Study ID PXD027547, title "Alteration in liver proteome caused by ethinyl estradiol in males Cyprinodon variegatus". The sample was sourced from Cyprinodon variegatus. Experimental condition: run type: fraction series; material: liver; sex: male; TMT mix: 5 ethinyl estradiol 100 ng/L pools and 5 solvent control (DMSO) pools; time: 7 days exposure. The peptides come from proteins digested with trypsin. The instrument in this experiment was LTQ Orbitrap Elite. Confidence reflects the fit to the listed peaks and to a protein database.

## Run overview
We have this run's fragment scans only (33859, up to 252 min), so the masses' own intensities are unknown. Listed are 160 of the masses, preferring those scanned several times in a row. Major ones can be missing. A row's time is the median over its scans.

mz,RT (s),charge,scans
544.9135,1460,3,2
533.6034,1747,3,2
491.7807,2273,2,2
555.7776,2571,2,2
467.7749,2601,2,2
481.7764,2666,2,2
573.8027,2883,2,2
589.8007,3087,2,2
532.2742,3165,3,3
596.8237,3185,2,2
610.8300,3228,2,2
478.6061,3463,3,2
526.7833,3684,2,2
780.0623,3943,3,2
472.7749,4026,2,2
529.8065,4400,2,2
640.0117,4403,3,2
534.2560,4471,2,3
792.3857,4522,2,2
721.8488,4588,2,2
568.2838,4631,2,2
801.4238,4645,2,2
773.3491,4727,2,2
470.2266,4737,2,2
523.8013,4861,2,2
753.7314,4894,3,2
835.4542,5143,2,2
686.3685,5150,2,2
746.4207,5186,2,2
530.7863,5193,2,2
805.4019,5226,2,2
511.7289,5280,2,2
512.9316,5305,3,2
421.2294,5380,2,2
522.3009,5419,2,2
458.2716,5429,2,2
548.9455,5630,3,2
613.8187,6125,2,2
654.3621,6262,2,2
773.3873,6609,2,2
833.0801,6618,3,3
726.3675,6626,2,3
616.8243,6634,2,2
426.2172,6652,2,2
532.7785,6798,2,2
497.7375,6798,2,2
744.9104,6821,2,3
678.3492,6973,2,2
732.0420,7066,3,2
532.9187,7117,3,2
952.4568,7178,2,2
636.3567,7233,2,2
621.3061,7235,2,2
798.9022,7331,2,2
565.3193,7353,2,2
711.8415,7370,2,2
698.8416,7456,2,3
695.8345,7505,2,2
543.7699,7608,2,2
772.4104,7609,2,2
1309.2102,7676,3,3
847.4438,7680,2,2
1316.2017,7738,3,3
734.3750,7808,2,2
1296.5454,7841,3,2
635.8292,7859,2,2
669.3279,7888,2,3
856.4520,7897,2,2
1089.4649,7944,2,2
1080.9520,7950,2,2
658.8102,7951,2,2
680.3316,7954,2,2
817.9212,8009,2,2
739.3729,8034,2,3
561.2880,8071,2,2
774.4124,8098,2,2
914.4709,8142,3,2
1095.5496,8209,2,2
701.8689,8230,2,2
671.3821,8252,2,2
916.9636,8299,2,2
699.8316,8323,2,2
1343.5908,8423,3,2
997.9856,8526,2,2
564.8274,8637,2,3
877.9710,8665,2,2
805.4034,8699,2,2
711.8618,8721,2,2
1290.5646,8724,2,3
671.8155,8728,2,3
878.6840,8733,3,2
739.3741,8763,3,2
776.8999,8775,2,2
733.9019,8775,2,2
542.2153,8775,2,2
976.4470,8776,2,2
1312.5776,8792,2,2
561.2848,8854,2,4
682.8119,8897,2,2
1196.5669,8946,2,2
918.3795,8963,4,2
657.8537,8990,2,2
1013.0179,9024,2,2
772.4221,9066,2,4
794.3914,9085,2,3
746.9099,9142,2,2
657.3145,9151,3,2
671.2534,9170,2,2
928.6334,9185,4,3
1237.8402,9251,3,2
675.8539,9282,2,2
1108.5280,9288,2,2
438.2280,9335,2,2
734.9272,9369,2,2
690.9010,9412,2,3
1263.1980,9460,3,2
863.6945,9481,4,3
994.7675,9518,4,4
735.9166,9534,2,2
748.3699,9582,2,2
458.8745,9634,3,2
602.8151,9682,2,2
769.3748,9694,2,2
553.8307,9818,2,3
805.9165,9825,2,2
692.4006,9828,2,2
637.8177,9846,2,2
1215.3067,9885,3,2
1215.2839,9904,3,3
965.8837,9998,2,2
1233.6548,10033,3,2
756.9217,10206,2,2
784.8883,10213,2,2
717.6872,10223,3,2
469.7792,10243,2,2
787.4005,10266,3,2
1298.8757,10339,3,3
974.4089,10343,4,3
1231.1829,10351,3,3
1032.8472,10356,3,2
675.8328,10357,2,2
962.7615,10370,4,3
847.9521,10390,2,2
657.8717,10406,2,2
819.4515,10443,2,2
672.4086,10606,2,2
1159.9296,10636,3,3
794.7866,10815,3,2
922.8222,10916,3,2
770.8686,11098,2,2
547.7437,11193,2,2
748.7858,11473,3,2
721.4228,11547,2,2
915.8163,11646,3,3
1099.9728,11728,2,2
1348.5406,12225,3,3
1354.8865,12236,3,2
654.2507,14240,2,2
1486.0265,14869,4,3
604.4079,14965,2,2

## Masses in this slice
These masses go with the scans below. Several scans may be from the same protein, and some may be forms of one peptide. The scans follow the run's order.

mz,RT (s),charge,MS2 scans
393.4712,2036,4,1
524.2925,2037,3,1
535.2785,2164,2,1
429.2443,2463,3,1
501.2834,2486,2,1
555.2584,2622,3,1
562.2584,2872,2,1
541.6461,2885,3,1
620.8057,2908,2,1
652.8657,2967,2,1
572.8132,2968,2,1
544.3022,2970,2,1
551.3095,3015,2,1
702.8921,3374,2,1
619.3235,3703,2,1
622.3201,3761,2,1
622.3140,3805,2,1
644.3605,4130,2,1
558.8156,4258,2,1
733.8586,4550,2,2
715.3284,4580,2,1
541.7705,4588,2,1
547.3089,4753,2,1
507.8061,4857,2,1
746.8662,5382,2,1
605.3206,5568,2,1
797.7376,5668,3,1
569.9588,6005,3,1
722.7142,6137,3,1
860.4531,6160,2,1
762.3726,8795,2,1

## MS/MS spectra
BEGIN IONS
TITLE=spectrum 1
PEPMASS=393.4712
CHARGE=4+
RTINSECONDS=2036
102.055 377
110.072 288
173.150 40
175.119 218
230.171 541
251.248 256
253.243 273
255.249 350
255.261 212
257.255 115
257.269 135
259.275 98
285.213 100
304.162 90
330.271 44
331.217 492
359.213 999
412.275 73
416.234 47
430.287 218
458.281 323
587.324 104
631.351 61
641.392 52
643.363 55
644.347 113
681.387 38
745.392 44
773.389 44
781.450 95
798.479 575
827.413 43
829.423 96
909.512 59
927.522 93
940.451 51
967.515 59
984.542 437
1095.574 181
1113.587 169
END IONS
Candidate peptides:
- (tmt)-EVEGEHK(tmt)ER: 99%
Protein: Protein phosphatase 1 regulatory subunit 1B (A0A3Q2E908)
Interpreted peaks: imm(E) at 102.055, imm(H) at 110.072, y1 at 175.119, whole tag at 230.171, y2 at 304.162, y3^2+ at 331.217, b1 at 359.213, a2 at 430.287, b2 at 458.281, b3 at 587.324, b4 at 644.347, internal GEHK(tmt) at 681.387, a5 at 745.392, b5 at 773.389, y4-NH3 at 781.450, y4 at 798.479, y5-H2O at 909.512, y5 at 927.522, y6-NH3 at 967.515, y6 at 984.542, y7-H2O at 1095.574, y7 at 1113.587

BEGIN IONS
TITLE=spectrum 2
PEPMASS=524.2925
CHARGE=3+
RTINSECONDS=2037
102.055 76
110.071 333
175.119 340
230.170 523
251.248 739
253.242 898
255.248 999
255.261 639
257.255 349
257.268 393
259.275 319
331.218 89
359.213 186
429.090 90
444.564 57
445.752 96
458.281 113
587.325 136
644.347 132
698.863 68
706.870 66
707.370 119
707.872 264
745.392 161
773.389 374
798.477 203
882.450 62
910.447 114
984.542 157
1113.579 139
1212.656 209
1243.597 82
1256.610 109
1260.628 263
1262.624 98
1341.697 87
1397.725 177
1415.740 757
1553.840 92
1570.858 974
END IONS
The same neutral mass as scan 1, in a different charge state and at about the same time. Shared peaks include scan 1's b3, b4, b5, y1, y3^2+, y4, y6 and y7.
Candidate peptides:
- (tmt)-EVEGEHK(tmt)ER: 99%
Protein: Protein phosphatase 1 regulatory subunit 1B (A0A3Q2E908)
Interpreted peaks: imm(E) at 102.055, imm(H) at 110.071, y1 at 175.119, whole tag at 230.170, y3^2+ at 331.218, b1 at 359.213, b2 at 458.281, b3 at 587.325, b4 at 644.347, a5 at 745.392, b5 at 773.389, y4 at 798.477, a6 at 882.450, b6 at 910.447, y6 at 984.542, y7 at 1113.579, y8 at 1212.656, precursor at 1570.858

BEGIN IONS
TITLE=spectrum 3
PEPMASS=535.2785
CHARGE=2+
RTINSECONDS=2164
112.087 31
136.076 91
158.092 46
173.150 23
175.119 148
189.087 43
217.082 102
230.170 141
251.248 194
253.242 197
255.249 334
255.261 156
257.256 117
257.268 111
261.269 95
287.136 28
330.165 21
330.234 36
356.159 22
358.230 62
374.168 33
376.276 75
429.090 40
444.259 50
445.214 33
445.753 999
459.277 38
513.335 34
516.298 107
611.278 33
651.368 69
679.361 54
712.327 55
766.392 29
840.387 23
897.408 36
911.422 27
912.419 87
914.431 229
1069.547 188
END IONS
Candidate peptides:
- (tmt)-QTGYSER: 99%
Protein: Ceramide synthase 2b (A0A3Q2CPJ0)
Interpreted peaks: imm(R-NH3) at 112.087, imm(Y) at 136.076, y1-NH3 at 158.092, y1 at 175.119, whole tag at 230.170, y2-NH3 at 287.136, a1 at 330.234, b1 at 358.230, y3-NH3 at 374.168, b2 at 459.277, b3 at 516.298, y5 at 611.278, a4 at 651.368, b4 at 679.361, y6 at 712.327, b5 at 766.392, precursor at 1069.547

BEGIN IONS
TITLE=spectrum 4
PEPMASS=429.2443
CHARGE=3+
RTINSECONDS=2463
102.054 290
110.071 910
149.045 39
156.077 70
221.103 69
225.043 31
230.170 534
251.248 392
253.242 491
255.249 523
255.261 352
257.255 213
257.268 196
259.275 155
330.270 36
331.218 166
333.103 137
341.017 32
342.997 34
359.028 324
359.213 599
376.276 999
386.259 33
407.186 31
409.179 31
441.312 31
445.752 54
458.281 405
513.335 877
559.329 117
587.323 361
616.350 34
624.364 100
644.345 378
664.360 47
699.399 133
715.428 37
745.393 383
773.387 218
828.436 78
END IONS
Against scan 2, the neutral mass is about 285.14 Da lighter. Shared peaks include that scan's b1, b2, b3, b4 and b5. Moved by the same mass: that scan's y4 to 513.335 (y2 here), y6 to 699.399 (y4 here), y7 to 828.436 (y5 here).
Candidate peptides:
- (tmt)-EVEGEHK(tmt): 99%
Protein: Protein phosphatase 1 regulatory subunit 1B (A0A3Q2E908)
Interpreted peaks: imm(E) at 102.054, imm(H) at 110.071, whole tag at 230.170, a1 at 331.218, b1 at 359.213, y1 at 376.276, b2 at 458.281, y2 at 513.335, a3 at 559.329, b3 at 587.323, a4 at 616.350, y3-H2O at 624.364, b4 at 644.345, y4 at 699.399, a5 at 745.393, b5 at 773.387, y5 at 828.436

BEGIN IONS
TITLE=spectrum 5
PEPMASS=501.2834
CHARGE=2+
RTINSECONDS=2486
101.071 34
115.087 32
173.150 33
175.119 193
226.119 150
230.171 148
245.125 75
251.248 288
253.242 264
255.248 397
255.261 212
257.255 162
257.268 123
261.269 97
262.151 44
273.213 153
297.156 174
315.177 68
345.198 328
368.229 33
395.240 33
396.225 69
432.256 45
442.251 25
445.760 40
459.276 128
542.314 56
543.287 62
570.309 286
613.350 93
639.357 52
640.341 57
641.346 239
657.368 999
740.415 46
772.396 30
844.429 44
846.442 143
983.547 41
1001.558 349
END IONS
Candidate peptides:
- (tmt)-DPQAVSR: 99%
Protein: 2,4-dienoyl-CoA reductase [(3E)-enoyl-CoA-producing], mitochondrial (A0A3Q2GQQ0)
Interpreted peaks: imm(Q) at 101.071, y1 at 175.119, internal PQ at 226.119, whole tag at 230.171, y2-NH3 at 245.125, y2 at 262.151, internal PQA at 297.156, b1 at 345.198, internal PQAV at 396.225, y4 at 432.256, b2 at 442.251, a3 at 542.314, y5-NH3 at 543.287, b3 at 570.309, a4 at 613.350, y6-H2O at 639.357, y6-NH3 at 640.341, b4 at 641.346, y6 at 657.368, b5 at 740.415, precursor at 1001.558

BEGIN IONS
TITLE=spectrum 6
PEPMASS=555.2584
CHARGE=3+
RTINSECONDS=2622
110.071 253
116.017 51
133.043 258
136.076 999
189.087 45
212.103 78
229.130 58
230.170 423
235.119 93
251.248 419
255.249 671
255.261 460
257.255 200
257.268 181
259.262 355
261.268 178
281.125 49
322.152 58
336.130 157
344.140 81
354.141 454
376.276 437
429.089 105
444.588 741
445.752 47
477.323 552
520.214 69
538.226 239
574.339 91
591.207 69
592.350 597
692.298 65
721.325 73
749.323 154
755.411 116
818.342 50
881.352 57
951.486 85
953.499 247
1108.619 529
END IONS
Candidate peptides:
- SEHPSPGGC(cam)YDTK(tmt): 99%
Protein: Phospholipase B-like (A0A3Q2E1D8)
Interpreted peaks: imm(H) at 110.071, imm(C(cam)) at 133.043, imm(Y) at 136.076, a2 at 189.087, internal PGG at 212.103, whole tag at 230.170, internal HP at 235.119, internal HPS at 322.152, b3-H2O at 336.130, b3 at 354.141, y1 at 376.276, y2 at 477.323, b5-H2O at 520.214, b5 at 538.226, y3-H2O at 574.339, y3 at 592.350, b7 at 692.298, a8 at 721.325, b8 at 749.323, y4 at 755.411

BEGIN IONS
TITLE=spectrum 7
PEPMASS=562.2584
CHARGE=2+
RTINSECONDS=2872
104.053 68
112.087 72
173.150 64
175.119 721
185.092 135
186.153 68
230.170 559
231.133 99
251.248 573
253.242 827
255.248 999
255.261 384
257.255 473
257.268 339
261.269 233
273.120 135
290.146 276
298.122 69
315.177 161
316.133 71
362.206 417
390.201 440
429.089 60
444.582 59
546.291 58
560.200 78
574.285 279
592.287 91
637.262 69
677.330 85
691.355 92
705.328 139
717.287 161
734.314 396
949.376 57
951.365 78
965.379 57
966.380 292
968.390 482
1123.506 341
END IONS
Candidate peptides:
- (tmt)-C(cam)PSMEDR: 90%
Protein: Cytochrome P450 2F5-like (A0A3Q2FQF3)
Interpreted peaks: imm(M) at 104.053, imm(R-NH3) at 112.087, y1 at 175.119, whole tag at 230.170, y2-NH3 at 273.120, y2 at 290.146, internal PSM-H2O at 298.122, internal PSM at 316.133, a1 at 362.206, b1 at 390.201, a3 at 546.291, internal PSMED at 560.200, b3 at 574.285, y5 at 637.262, a4 at 677.330, b4 at 705.328, y6-NH3 at 717.287, y6 at 734.314, precursor at 1123.506

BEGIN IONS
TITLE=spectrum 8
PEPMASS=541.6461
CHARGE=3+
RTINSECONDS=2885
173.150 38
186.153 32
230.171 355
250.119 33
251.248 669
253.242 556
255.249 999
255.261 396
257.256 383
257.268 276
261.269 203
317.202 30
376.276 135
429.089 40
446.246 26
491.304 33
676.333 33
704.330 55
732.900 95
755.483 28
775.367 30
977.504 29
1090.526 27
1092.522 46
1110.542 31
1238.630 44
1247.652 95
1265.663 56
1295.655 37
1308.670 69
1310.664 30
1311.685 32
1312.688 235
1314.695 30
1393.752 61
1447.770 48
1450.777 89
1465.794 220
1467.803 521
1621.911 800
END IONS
Candidate peptides:
- (tmt)-SEEEAK(tmt)DK(tmt): 90%
Protein: Valine--tRNA ligase (A0A3Q2DI65)
Interpreted peaks: whole tag at 230.171, b1 at 317.202, y1 at 376.276, b2 at 446.246, y2 at 491.304, a4 at 676.333, b4 at 704.330, b5 at 775.367, b7 at 1247.652

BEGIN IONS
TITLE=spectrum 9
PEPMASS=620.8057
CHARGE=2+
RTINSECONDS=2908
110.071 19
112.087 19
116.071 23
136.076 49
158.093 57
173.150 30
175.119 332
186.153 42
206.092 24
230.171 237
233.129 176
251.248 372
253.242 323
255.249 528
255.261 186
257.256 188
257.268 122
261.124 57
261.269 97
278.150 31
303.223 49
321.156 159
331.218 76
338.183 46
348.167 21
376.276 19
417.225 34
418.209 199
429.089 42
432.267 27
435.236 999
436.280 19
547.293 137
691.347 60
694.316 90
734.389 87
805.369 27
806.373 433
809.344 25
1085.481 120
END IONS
Candidate peptides:
- (tmt)-TTDSGDPYR: 99%
Protein: Neutral alpha-glucosidase AB (A0A3Q2CWG7)
Interpreted peaks: imm(R-NH3) at 112.087, imm(Y) at 136.076, y1-NH3 at 158.093, y1 at 175.119, whole tag at 230.171, internal PY-CO at 233.129, internal PY at 261.124, a1 at 303.223, y2-NH3 at 321.156, b1 at 331.218, y2 at 338.183, y3-H2O at 417.225, y3-NH3 at 418.209, b2 at 432.267, y3 at 435.236, b3 at 547.293, b5 at 691.347, y6 at 694.316, b6 at 806.373, y7 at 809.344

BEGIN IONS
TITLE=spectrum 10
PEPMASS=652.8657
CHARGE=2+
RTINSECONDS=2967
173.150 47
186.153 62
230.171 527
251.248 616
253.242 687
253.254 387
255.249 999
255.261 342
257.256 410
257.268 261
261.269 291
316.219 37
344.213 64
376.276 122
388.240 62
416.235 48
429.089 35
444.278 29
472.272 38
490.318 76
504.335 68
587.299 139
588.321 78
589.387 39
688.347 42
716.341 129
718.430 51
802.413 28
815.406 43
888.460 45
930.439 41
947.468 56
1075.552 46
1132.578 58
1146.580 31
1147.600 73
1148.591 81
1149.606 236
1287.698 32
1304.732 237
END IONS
Candidate peptides:
- (tmt)-NQDEVNK(tmt): 90%
Protein: Trafficking from ER to golgi regulator (A0A3Q2E787)
Interpreted peaks: whole tag at 230.171, a1 at 316.219, b1 at 344.213, y1 at 376.276, a2 at 444.278, b2 at 472.272, y2 at 490.318, b3 at 587.299, y3 at 589.387, a4 at 688.347, b4 at 716.341, y4 at 718.430, b5 at 815.406

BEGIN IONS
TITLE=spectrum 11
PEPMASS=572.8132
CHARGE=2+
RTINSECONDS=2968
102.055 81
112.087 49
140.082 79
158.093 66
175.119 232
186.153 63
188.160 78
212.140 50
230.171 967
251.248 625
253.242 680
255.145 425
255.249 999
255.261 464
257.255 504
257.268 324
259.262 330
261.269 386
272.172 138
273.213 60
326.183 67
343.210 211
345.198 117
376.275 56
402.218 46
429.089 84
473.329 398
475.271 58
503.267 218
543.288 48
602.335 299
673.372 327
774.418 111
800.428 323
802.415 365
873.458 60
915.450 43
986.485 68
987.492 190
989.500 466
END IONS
Candidate peptides:
- (tmt)-DGTVAEAPR: 99%
Protein: Adenosylhomocysteinase like 2b (A0A3Q2FSZ7)
Interpreted peaks: imm(E) at 102.055, imm(R-NH3) at 112.087, y1-NH3 at 158.093, y1 at 175.119, whole tag at 230.171, y2-NH3 at 255.145, y2 at 272.172, y3-NH3 at 326.183, y3 at 343.210, b1 at 345.198, b2 at 402.218, a3 at 475.271, b3 at 503.267, y5 at 543.288, b4 at 602.335, b5 at 673.372, a6 at 774.418, y8 at 800.428, b6 at 802.415, b7 at 873.458

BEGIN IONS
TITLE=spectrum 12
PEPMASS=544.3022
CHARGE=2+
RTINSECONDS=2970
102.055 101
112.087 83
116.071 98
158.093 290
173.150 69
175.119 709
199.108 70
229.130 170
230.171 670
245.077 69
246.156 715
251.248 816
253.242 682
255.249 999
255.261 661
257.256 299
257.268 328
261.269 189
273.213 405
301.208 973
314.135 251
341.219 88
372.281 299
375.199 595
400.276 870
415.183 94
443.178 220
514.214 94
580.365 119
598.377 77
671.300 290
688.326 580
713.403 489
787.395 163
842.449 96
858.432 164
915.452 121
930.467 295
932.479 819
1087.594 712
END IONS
Candidate peptides:
- (tmt)-AVPTDEAR: 99%
Protein: small monomeric GTPase (A0A3Q2DCG8)
Interpreted peaks: imm(E) at 102.055, imm(R-NH3) at 112.087, y1-NH3 at 158.093, y1 at 175.119, internal PT at 199.108, y2-NH3 at 229.130, whole tag at 230.171, internal DE at 245.077, y2 at 246.156, a1 at 273.213, b1 at 301.208, internal PTD at 314.135, a2 at 372.281, y3 at 375.199, b2 at 400.276, internal PTDE at 443.178, internal PTDEA at 514.214, b4-H2O at 580.365, b4 at 598.377, y6-NH3 at 671.300, y6 at 688.326, b5 at 713.403, y7 at 787.395, b6 at 842.449, precursor at 1087.594

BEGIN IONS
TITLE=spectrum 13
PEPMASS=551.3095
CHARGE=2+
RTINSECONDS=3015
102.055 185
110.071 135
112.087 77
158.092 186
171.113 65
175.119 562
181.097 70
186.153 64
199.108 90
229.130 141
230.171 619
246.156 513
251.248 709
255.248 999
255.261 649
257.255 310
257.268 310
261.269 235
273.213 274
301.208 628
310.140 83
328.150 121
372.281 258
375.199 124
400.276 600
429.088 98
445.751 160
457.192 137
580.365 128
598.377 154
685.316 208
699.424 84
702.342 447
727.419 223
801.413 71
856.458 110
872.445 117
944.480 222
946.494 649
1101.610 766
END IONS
Candidate peptides:
- (tmt)-AVPTEEAR: 99%
Protein: a variant or close relative of small monomeric GTPase (A0A3Q2DCG8)
Interpreted peaks: imm(E) at 102.055, imm(R-NH3) at 112.087, y1-NH3 at 158.092, y1 at 175.119, y2-NH3 at 229.130, whole tag at 230.171, y2 at 246.156, a1 at 273.213, b1 at 301.208, internal PTE-H2O at 310.140, internal PTE at 328.150, a2 at 372.281, y3 at 375.199, b2 at 400.276, internal PTEE at 457.192, b4-H2O at 580.365, b4 at 598.377, y6-NH3 at 685.316, a5 at 699.424, y6 at 702.342, b5 at 727.419, y7 at 801.413, b6 at 856.458, precursor at 1101.610

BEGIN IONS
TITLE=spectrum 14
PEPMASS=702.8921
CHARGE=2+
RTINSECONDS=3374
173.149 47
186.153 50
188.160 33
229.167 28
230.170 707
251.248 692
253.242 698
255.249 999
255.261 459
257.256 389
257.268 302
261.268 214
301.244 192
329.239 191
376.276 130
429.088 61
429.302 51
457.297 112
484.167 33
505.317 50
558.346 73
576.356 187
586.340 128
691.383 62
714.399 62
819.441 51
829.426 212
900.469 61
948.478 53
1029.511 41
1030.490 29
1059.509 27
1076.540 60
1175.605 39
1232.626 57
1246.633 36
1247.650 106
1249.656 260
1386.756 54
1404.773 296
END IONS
Candidate peptides:
- (tmt)-VQEQDAEK(tmt): 99%
Protein: Valine--tRNA ligase (A0A3Q2DI65)
Interpreted peaks: whole tag at 230.170, a1 at 301.244, b1 at 329.239, y1 at 376.276, a2 at 429.302, b2 at 457.297, y2 at 505.317, a3 at 558.346, y3 at 576.356, b3 at 586.340, y4 at 691.383, b4 at 714.399, y5 at 819.441, b5 at 829.426, b6 at 900.469, y6 at 948.478, b7 at 1029.511, y7-NH3 at 1059.509, y7 at 1076.540, precursor at 1404.773

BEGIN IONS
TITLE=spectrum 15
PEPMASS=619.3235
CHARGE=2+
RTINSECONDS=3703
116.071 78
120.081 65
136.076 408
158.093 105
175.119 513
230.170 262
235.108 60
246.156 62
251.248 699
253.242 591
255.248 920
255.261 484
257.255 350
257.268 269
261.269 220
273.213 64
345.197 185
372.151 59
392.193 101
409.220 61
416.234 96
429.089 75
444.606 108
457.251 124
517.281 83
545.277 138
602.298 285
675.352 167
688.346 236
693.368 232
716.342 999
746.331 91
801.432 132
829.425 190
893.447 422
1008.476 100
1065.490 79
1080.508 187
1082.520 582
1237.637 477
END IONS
Candidate peptides:
- (tmt)-DAEGNIYAR: 99%
Protein: N-acyl-aliphatic-L-amino acid amidohydrolase (A0A3Q2D1Z6)
Interpreted peaks: imm(Y) at 136.076, y1-NH3 at 158.093, y1 at 175.119, whole tag at 230.170, y2 at 246.156, b1 at 345.197, internal AEGN at 372.151, y3-NH3 at 392.193, y3 at 409.220, b2 at 416.234, a3 at 517.281, b3 at 545.277, b4 at 602.298, a5 at 688.346, y6 at 693.368, b5 at 716.342, a6 at 801.432, b6 at 829.425, y8 at 893.447, precursor at 1237.637

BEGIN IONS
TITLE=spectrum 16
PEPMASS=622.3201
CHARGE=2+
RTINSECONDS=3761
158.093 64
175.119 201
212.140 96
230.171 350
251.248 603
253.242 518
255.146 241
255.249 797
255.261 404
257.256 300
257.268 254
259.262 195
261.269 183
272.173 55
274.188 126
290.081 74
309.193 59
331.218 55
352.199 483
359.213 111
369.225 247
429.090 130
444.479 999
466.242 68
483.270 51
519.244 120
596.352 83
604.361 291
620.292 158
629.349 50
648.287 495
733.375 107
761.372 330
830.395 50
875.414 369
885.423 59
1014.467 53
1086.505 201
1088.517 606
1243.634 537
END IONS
Candidate peptides:
- (tmt)-EC(cam)ELNPPR: 99%
Protein: Acyl-CoA dehydrogenase family member 11-like (A0A3Q2CU91)
Interpreted peaks: y1-NH3 at 158.093, y1 at 175.119, whole tag at 230.171, y2-NH3 at 255.146, y2 at 272.173, a1 at 331.218, y3-NH3 at 352.199, b1 at 359.213, y3 at 369.225, y4-NH3 at 466.242, y4 at 483.270, b2 at 519.244, y5 at 596.352, a3 at 620.292, b3 at 648.287, a4 at 733.375, b4 at 761.372, b5 at 875.414, y7 at 885.423, precursor at 1243.634

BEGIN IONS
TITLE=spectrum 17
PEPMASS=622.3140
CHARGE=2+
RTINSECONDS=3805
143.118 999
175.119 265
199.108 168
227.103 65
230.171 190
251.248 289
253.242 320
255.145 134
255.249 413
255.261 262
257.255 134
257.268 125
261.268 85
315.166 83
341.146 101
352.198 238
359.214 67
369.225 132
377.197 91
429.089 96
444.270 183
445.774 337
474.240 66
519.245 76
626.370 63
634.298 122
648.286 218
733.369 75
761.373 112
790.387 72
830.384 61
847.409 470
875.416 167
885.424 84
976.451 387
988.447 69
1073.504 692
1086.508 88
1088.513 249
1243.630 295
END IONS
The same precursor as scan 16. The peaks in common include scan 16's b1, b2, b3, b4, b5, y1, y3 and y7.
Candidate peptides:
- (tmt)-EC(cam)ELNPPR: 90%
Protein: Acyl-CoA dehydrogenase family member 11-like (A0A3Q2CU91)
Interpreted peaks: y1 at 175.119, whole tag at 230.171, y2-NH3 at 255.145, y3-NH3 at 352.198, b1 at 359.214, y3 at 369.225, b2 at 519.245, b3 at 648.286, b4 at 761.373, b5 at 875.416, y7 at 885.424, precursor at 1243.630

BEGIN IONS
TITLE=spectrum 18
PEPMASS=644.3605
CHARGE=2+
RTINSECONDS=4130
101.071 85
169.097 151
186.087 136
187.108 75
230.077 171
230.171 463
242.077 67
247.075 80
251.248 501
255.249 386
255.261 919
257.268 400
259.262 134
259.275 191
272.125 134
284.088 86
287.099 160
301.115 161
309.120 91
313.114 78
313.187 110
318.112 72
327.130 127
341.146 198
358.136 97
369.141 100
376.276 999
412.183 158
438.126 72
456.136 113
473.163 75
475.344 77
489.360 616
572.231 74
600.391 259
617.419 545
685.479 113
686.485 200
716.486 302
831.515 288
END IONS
Candidate peptides:
- VGDNADVQIK(tmt): 99%
Protein: H1.0 linker histone (A0A3Q2C803)
Interpreted peaks: imm(Q) at 101.071, whole tag at 230.171, b3 at 272.125, internal GDN at 287.099, internal DNA at 301.115, internal GDNA at 358.136, b4-NH3 at 369.141, y1 at 376.276, y2 at 489.360, b6 at 572.231, y3-NH3 at 600.391, y3 at 617.419, y4 at 716.486, y5 at 831.515

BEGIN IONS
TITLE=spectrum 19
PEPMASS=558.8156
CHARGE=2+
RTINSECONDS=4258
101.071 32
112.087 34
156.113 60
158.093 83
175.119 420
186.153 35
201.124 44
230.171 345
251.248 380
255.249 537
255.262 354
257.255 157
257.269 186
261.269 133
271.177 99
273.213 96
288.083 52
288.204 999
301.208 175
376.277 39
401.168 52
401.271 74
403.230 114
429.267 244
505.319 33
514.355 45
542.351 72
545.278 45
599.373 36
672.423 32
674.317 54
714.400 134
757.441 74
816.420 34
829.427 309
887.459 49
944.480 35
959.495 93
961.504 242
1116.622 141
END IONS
Candidate peptides:
- (tmt)-AQLGDDIR: 99%
Protein: Trafficking from ER to golgi regulator (A0A3Q2E787)
Interpreted peaks: imm(Q) at 101.071, imm(R-NH3) at 112.087, y1-NH3 at 158.093, y1 at 175.119, whole tag at 230.171, y2-NH3 at 271.177, a1 at 273.213, internal GDD at 288.083, y2 at 288.204, b1 at 301.208, internal LGDD at 401.168, a2 at 401.271, y3 at 403.230, b2 at 429.267, a3 at 514.355, b3 at 542.351, b4 at 599.373, b5 at 714.400, y7 at 816.420, b6 at 829.427, precursor at 1116.622

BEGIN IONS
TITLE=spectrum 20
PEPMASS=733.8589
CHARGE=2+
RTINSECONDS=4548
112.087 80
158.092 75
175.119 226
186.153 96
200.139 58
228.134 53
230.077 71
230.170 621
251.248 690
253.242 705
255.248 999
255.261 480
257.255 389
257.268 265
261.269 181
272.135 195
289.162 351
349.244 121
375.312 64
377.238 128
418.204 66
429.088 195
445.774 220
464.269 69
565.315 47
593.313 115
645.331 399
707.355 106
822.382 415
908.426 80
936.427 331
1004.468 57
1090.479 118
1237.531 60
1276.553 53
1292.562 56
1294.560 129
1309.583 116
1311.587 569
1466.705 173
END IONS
Candidate peptides:
- (tmt)-FSENDNLENR: 99%
Protein: Poly [ADP-ribose] polymerase (A0A3Q2DKA8)
Interpreted peaks: imm(R-NH3) at 112.087, y1-NH3 at 158.092, y1 at 175.119, whole tag at 230.170, y2-NH3 at 272.135, y2 at 289.162, a1 at 349.244, b1 at 377.238, y3 at 418.204, b2 at 464.269, a3 at 565.315, b3 at 593.313, y5 at 645.331, b4 at 707.355, b5 at 822.382, a6 at 908.426, b6 at 936.427, y9 at 1090.479, precursor at 1466.705

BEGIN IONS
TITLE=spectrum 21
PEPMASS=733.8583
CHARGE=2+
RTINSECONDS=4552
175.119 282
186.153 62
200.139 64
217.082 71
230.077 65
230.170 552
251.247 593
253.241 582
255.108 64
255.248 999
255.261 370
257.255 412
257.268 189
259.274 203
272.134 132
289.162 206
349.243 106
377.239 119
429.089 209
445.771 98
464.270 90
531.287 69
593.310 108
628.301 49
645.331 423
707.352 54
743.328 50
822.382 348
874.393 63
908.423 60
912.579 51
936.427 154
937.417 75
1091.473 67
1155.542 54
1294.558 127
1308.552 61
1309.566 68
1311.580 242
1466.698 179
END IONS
The same precursor as scan 20 and at about the same time. Shared peaks include scan 20's b2, b3, b4, b5, b6, y1, y2 and y5.
Candidate peptides:
- (tmt)-FSENDNLENR: 99%
Protein: Poly [ADP-ribose] polymerase (A0A3Q2DKA8)
Interpreted peaks: y1 at 175.119, whole tag at 230.170, y2-NH3 at 272.134, y2 at 289.162, a1 at 349.243, b1 at 377.239, b2 at 464.270, y4 at 531.287, b3 at 593.310, y5-NH3 at 628.301, y5 at 645.331, b4 at 707.352, y6-NH3 at 743.328, b5 at 822.382, y7 at 874.393, b6 at 936.427, precursor at 1466.698

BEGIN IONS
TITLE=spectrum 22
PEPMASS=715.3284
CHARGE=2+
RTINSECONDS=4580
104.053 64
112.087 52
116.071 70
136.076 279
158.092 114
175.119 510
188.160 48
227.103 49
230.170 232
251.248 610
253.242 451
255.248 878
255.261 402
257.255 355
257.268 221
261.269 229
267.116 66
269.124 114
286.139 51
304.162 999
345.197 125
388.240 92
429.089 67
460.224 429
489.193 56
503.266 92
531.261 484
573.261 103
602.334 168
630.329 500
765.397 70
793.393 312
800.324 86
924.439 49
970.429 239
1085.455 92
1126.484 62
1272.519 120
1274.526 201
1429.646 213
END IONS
Candidate peptides:
- (tmt)-DDAVYMSDER: 99%
Protein: protein-glutamine gamma-glutamyltransferase (A0A3Q2CZ39)
Interpreted peaks: imm(M) at 104.053, imm(R-NH3) at 112.087, imm(Y) at 136.076, y1-NH3 at 158.092, y1 at 175.119, whole tag at 230.170, internal DAV at 286.139, y2 at 304.162, b1 at 345.197, b2 at 460.224, y4-NH3 at 489.193, a3 at 503.266, b3 at 531.261, a4 at 602.334, b4 at 630.329, a5 at 765.397, b5 at 793.393, y6 at 800.324, b6 at 924.439, y8 at 970.429, y9 at 1085.455, b8 at 1126.484, precursor at 1429.646

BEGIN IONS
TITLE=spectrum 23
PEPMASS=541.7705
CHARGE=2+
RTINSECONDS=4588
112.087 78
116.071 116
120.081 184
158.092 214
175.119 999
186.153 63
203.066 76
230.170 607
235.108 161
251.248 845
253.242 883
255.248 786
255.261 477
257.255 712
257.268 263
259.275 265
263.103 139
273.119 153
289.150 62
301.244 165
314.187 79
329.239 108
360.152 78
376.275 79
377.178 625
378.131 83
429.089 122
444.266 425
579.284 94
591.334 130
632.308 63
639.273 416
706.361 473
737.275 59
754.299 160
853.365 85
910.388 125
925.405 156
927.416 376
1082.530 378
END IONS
Candidate peptides:
- (tmt)-VDFDSDR: 98%
Protein: protein-glutamine gamma-glutamyltransferase (A0A3Q2CZ39)
Interpreted peaks: imm(R-NH3) at 112.087, imm(F) at 120.081, y1-NH3 at 158.092, y1 at 175.119, whole tag at 230.170, y2-NH3 at 273.119, a1 at 301.244, b1 at 329.239, y3-NH3 at 360.152, y3 at 377.178, internal DFD at 378.131, b2 at 444.266, b3 at 591.334, y5 at 639.273, b4 at 706.361, y6-NH3 at 737.275, y6 at 754.299, precursor at 1082.530

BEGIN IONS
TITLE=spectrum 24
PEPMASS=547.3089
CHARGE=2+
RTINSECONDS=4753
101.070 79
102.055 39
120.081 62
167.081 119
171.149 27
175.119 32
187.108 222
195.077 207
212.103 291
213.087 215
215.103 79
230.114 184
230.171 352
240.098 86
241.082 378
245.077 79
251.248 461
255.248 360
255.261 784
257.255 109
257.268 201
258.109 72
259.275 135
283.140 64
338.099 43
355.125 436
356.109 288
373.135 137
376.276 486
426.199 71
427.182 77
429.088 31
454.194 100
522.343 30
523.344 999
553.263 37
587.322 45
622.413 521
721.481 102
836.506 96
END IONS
Candidate peptides:
- QEDVVFK(tmt): 99%
Protein: protein-glutamine gamma-glutamyltransferase (A0A3Q2CZ39)
Interpreted peaks: a1 at 101.070, imm(E) at 102.055, imm(F) at 120.081, internal DV-CO at 187.108, internal DV at 215.103, a2 at 230.114, whole tag at 230.171, b2-H2O at 240.098, b2-NH3 at 241.082, internal ED at 245.077, b2 at 258.109, b3-H2O at 355.125, b3-NH3 at 356.109, b3 at 373.135, y1 at 376.276, b4-H2O at 454.194, y2 at 523.344, b5-H2O at 553.263, y3 at 622.413, y4 at 721.481, y5 at 836.506

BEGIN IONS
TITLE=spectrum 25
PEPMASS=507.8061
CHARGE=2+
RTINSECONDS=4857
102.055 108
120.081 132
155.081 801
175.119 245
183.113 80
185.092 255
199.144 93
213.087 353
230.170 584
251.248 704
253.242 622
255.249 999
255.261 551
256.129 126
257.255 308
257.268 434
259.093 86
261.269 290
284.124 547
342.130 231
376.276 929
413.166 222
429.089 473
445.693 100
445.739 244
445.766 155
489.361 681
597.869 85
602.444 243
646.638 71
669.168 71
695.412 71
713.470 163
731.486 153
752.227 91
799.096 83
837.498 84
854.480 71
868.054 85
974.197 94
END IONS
Candidate peptides:
- (ac)-DTPGLIK(tmt): 30%
- (ac)-DTPGIIK(tmt): 30%
- other: 40%
Leucine and isoleucine cannot be told apart here.
Protein: Nitric oxide associated 1 (A0A3Q2CFN0), if the peptide is right
Interpreted peaks, assuming the first: whole tag at 230.170, b2 at 259.093, y1 at 376.276, b4 at 413.166, y2 at 489.361, y3 at 602.444

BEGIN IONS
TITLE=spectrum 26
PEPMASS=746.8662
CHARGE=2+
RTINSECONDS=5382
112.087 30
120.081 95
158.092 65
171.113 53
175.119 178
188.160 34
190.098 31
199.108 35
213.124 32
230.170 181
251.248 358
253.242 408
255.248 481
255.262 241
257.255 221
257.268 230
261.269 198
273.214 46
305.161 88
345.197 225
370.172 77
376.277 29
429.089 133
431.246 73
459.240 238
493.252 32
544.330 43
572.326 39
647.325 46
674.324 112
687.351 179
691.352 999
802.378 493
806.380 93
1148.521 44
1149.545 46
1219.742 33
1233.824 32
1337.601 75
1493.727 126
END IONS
Candidate peptides:
- (tmt)-DNIDDPTGNFR: 99%
Protein: Lectin, mannose-binding 2 (A0A3Q2GC96)
Interpreted peaks: imm(R-NH3) at 112.087, imm(F) at 120.081, y1-NH3 at 158.092, internal PT-CO at 171.113, y1 at 175.119, internal PT at 199.108, whole tag at 230.170, y2-NH3 at 305.161, b1 at 345.197, internal PTGN at 370.172, a2 at 431.246, b2 at 459.240, y4 at 493.252, a3 at 544.330, b3 at 572.326, y6-NH3 at 674.324, b4 at 687.351, y6 at 691.352, b5 at 802.378, y7 at 806.380

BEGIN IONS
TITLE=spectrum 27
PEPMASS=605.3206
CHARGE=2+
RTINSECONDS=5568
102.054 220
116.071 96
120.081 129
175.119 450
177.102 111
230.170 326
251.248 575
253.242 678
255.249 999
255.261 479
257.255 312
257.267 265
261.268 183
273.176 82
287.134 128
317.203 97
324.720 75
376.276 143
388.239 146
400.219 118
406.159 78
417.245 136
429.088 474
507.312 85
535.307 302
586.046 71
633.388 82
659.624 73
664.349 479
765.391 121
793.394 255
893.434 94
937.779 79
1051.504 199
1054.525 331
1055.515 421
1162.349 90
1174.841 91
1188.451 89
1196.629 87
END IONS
Candidate peptides:
- (tmt)-SAFEELER: 80%
- other: 20%
Protein: Golgin A4 (A0A3Q2FQ01), if the peptide is right
Interpreted peaks: imm(E) at 102.054, imm(F) at 120.081, y1 at 175.119, whole tag at 230.170, y2-NH3 at 287.134, b1 at 317.203, b2 at 388.239, y3-NH3 at 400.219, internal FEE at 406.159, y3 at 417.245, a3 at 507.312, b3 at 535.307, b4 at 664.349, b5 at 793.394, y7 at 893.434

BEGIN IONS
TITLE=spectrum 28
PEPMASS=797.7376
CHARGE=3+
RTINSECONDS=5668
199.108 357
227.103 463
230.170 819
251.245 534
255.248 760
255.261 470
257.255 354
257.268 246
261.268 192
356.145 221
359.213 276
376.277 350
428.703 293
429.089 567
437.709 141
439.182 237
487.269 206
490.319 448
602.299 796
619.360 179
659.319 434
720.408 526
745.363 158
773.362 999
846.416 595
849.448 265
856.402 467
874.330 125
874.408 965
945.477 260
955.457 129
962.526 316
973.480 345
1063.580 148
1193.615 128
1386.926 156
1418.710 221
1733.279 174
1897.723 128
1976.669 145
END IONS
Candidate peptides:
- (tmt)-EAGDGNTVPEETLETENK(tmt): 99%
Protein: Scaffold attachment factor B (A0A3Q2FDS9)
Interpreted peaks: internal PE-CO at 199.108, internal PE at 227.103, whole tag at 230.170, internal PEE at 356.145, b1 at 359.213, y1 at 376.277, b3 at 487.269, y2 at 490.319, b4 at 602.299, y3 at 619.360, b5 at 659.319, y4 at 720.408, a6 at 745.363, b6 at 773.362, a7 at 846.416, y5 at 849.448, b7-H2O at 856.402, b7 at 874.408, a8 at 945.477, b8-H2O at 955.457, y6 at 962.526, b8 at 973.480, y7 at 1063.580, y10 at 1418.710

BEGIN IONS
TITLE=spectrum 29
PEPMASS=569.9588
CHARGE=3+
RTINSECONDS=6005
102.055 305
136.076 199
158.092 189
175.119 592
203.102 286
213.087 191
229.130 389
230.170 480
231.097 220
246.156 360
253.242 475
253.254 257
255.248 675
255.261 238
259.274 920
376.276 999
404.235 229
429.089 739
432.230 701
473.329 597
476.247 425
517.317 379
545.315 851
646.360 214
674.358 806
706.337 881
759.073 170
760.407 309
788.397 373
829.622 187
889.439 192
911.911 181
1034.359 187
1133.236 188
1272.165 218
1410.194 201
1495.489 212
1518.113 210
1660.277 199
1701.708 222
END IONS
Candidate peptides:
- (tmt)-DSLENTLTETEAR: 99%
Interpreted peaks: imm(E) at 102.055, y1-NH3 at 158.092, y1 at 175.119, internal TE-CO at 203.102, internal TE-H2O at 213.087, y2-NH3 at 229.130, whole tag at 230.170, internal TE at 231.097, y2 at 246.156, a2 at 404.235, b2 at 432.230, y4 at 476.247, a3 at 517.317, b3 at 545.315, a4 at 646.360, b4 at 674.358, y6 at 706.337, a5 at 760.407, b5 at 788.397, b6 at 889.439

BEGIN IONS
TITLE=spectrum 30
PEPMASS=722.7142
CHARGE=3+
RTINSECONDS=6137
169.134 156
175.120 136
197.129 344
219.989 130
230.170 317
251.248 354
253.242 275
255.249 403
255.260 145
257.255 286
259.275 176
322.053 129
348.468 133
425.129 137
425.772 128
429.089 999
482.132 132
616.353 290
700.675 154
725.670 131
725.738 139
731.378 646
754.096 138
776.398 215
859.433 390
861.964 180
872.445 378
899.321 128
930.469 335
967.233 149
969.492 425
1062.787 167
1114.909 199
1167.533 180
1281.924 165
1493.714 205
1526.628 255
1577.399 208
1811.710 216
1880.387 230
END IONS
Candidate peptides:
- (tmt)-GLSEDQAPVAPPAVATEER: 90%
Protein: Trafficking from ER to golgi regulator (A0A3Q2E787)
Interpreted peaks: y1 at 175.120, whole tag at 230.170, b4 at 616.353, b5 at 731.378, b6 at 859.433, y8 at 872.445, b7 at 930.469, y9 at 969.492

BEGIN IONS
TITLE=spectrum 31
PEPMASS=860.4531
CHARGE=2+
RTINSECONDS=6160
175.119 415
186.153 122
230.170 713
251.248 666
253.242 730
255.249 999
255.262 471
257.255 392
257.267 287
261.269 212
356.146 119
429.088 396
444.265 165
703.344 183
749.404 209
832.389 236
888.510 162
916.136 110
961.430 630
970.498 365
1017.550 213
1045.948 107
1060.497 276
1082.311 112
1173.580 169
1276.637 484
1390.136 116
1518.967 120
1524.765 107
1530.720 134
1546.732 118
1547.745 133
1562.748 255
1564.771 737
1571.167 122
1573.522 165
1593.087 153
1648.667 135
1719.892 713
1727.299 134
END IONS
Candidate peptides:
- (tmt)-VDGSDEEVIVATTR: 99%
Protein: Valine--tRNA ligase (A0A3Q2DI65)
Interpreted peaks: y1 at 175.119, whole tag at 230.170, b2 at 444.265, b5 at 703.344, b6 at 832.389, y8 at 888.510, b7 at 961.430, y9 at 1017.550, b8 at 1060.497, b9 at 1173.580, y12 at 1276.637, precursor at 1719.892

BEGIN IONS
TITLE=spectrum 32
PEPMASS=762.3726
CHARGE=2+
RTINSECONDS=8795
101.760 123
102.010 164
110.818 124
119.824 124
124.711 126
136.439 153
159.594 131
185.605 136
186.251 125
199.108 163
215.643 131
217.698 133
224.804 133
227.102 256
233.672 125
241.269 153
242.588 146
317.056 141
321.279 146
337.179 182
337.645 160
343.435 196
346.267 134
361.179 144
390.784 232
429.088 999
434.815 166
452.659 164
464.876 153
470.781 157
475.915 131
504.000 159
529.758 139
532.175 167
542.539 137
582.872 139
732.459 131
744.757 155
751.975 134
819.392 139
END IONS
Candidate peptides:
- (ac)-LFSDVTNQEVSSR: 60%
- other: 40%
Protein: Polypyrimidine tract binding protein 3 (A0A3Q2G6E0), if the peptide is right
Interpreted peaks: b7 at 819.392

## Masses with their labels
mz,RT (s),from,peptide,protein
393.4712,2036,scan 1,(tmt)-EVEGEHK(tmt)ER,Protein phosphatase 1 regulatory subunit 1B (A0A3Q2E908)
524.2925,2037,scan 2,(tmt)-EVEGEHK(tmt)ER,Protein phosphatase 1 regulatory subunit 1B (A0A3Q2E908)
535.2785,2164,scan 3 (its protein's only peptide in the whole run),(tmt)-QTGYSER,Ceramide synthase 2b (A0A3Q2CPJ0) (rests on one peptide)
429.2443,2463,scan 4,(tmt)-EVEGEHK(tmt),Protein phosphatase 1 regulatory subunit 1B (A0A3Q2E908)
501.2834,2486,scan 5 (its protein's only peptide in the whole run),(tmt)-DPQAVSR,"2,4-dienoyl-CoA reductase [(3E)-enoyl-CoA-producing], mitochondrial (A0A3Q2GQQ0) (rests on one peptide)"
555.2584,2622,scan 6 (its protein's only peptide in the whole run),SEHPSPGGC(cam)YDTK(tmt),Phospholipase B-like (A0A3Q2E1D8) (rests on one peptide)
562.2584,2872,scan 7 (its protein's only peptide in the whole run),(tmt)-C(cam)PSMEDR,Cytochrome P450 2F5-like (A0A3Q2FQF3) (rests on one peptide)
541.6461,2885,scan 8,(tmt)-SEEEAK(tmt)DK(tmt),Valine--tRNA ligase (A0A3Q2DI65)
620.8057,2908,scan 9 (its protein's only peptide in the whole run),(tmt)-TTDSGDPYR,Neutral alpha-glucosidase AB (A0A3Q2CWG7) (rests on one peptide)
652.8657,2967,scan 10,(tmt)-NQDEVNK(tmt),Trafficking from ER to golgi regulator (A0A3Q2E787)
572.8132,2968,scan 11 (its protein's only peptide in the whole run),(tmt)-DGTVAEAPR,Adenosylhomocysteinase like 2b (A0A3Q2FSZ7) (rests on one peptide)
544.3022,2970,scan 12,(tmt)-AVPTDEAR,small monomeric GTPase (A0A3Q2DCG8)
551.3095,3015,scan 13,(tmt)-AVPTEEAR,a variant or close relative of small monomeric GTPase (A0A3Q2DCG8)
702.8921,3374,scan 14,(tmt)-VQEQDAEK(tmt),Valine--tRNA ligase (A0A3Q2DI65)
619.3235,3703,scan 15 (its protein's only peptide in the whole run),(tmt)-DAEGNIYAR,N-acyl-aliphatic-L-amino acid amidohydrolase (A0A3Q2D1Z6) (rests on one peptide)
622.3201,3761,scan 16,(tmt)-EC(cam)ELNPPR,Acyl-CoA dehydrogenase family member 11-like (A0A3Q2CU91)
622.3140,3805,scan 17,(tmt)-EC(cam)ELNPPR,Acyl-CoA dehydrogenase family member 11-like (A0A3Q2CU91)
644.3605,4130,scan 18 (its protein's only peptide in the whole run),VGDNADVQIK(tmt),H1.0 linker histone (A0A3Q2C803) (rests on one peptide)
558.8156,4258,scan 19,(tmt)-AQLGDDIR,Trafficking from ER to golgi regulator (A0A3Q2E787)
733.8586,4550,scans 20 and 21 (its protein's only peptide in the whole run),(tmt)-FSENDNLENR,Poly [ADP-ribose] polymerase (A0A3Q2DKA8) (rests on one peptide)
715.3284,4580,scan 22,(tmt)-DDAVYMSDER,protein-glutamine gamma-glutamyltransferase (A0A3Q2CZ39)
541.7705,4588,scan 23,(tmt)-VDFDSDR,protein-glutamine gamma-glutamyltransferase (A0A3Q2CZ39)
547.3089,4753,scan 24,QEDVVFK(tmt),protein-glutamine gamma-glutamyltransferase (A0A3Q2CZ39)
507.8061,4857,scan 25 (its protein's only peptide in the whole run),(ac)-DTPGLIK(tmt) (only a guess),"Nitric oxide associated 1 (A0A3Q2CFN0), if the peptide is right (rests on one peptide)"
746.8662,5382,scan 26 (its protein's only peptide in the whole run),(tmt)-DNIDDPTGNFR,"Lectin, mannose-binding 2 (A0A3Q2GC96) (rests on one peptide)"
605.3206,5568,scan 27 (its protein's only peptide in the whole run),(tmt)-SAFEELER (uncertain),"Golgin A4 (A0A3Q2FQ01), if the peptide is right (rests on one peptide)"
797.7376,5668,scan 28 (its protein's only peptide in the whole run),(tmt)-EAGDGNTVPEETLETENK(tmt),Scaffold attachment factor B (A0A3Q2FDS9) (rests on one peptide)
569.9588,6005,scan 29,(tmt)-DSLENTLTETEAR,-
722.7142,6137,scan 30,(tmt)-GLSEDQAPVAPPAVATEER,Trafficking from ER to golgi regulator (A0A3Q2E787)
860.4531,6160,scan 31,(tmt)-VDGSDEEVIVATTR,Valine--tRNA ligase (A0A3Q2DI65)
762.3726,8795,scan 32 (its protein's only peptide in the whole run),(ac)-LFSDVTNQEVSSR (uncertain),"Polypyrimidine tract binding protein 3 (A0A3Q2G6E0), if the peptide is right (rests on one peptide)"

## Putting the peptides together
- Scans 1, 2 and 4: 2 peptides of Protein phosphatase 1 regulatory subunit 1B (A0A3Q2E908). These scans cover residues 8-16 of its 183 residues.
- Scans 8, 14 and 31: 3 peptides of Valine--tRNA ligase (A0A3Q2DI65). These scans cover residues 530-543, 765-772 and 1247-1254 of its 1276 residues.
- Scans 10, 19 and 30: 3 peptides of Trafficking from ER to golgi regulator (A0A3Q2E787). These scans cover residues 15-22, 174-180 and 187-205 of its 417 residues.
- Scans 12 and 13: 2 peptides of small monomeric GTPase (A0A3Q2DCG8) or of its close relatives.
- Scans 22, 23 and 24: 3 peptides of protein-glutamine gamma-glutamyltransferase (A0A3Q2CZ39). These scans cover residues 65-71, 140-149 and 659-665 of its 692 residues.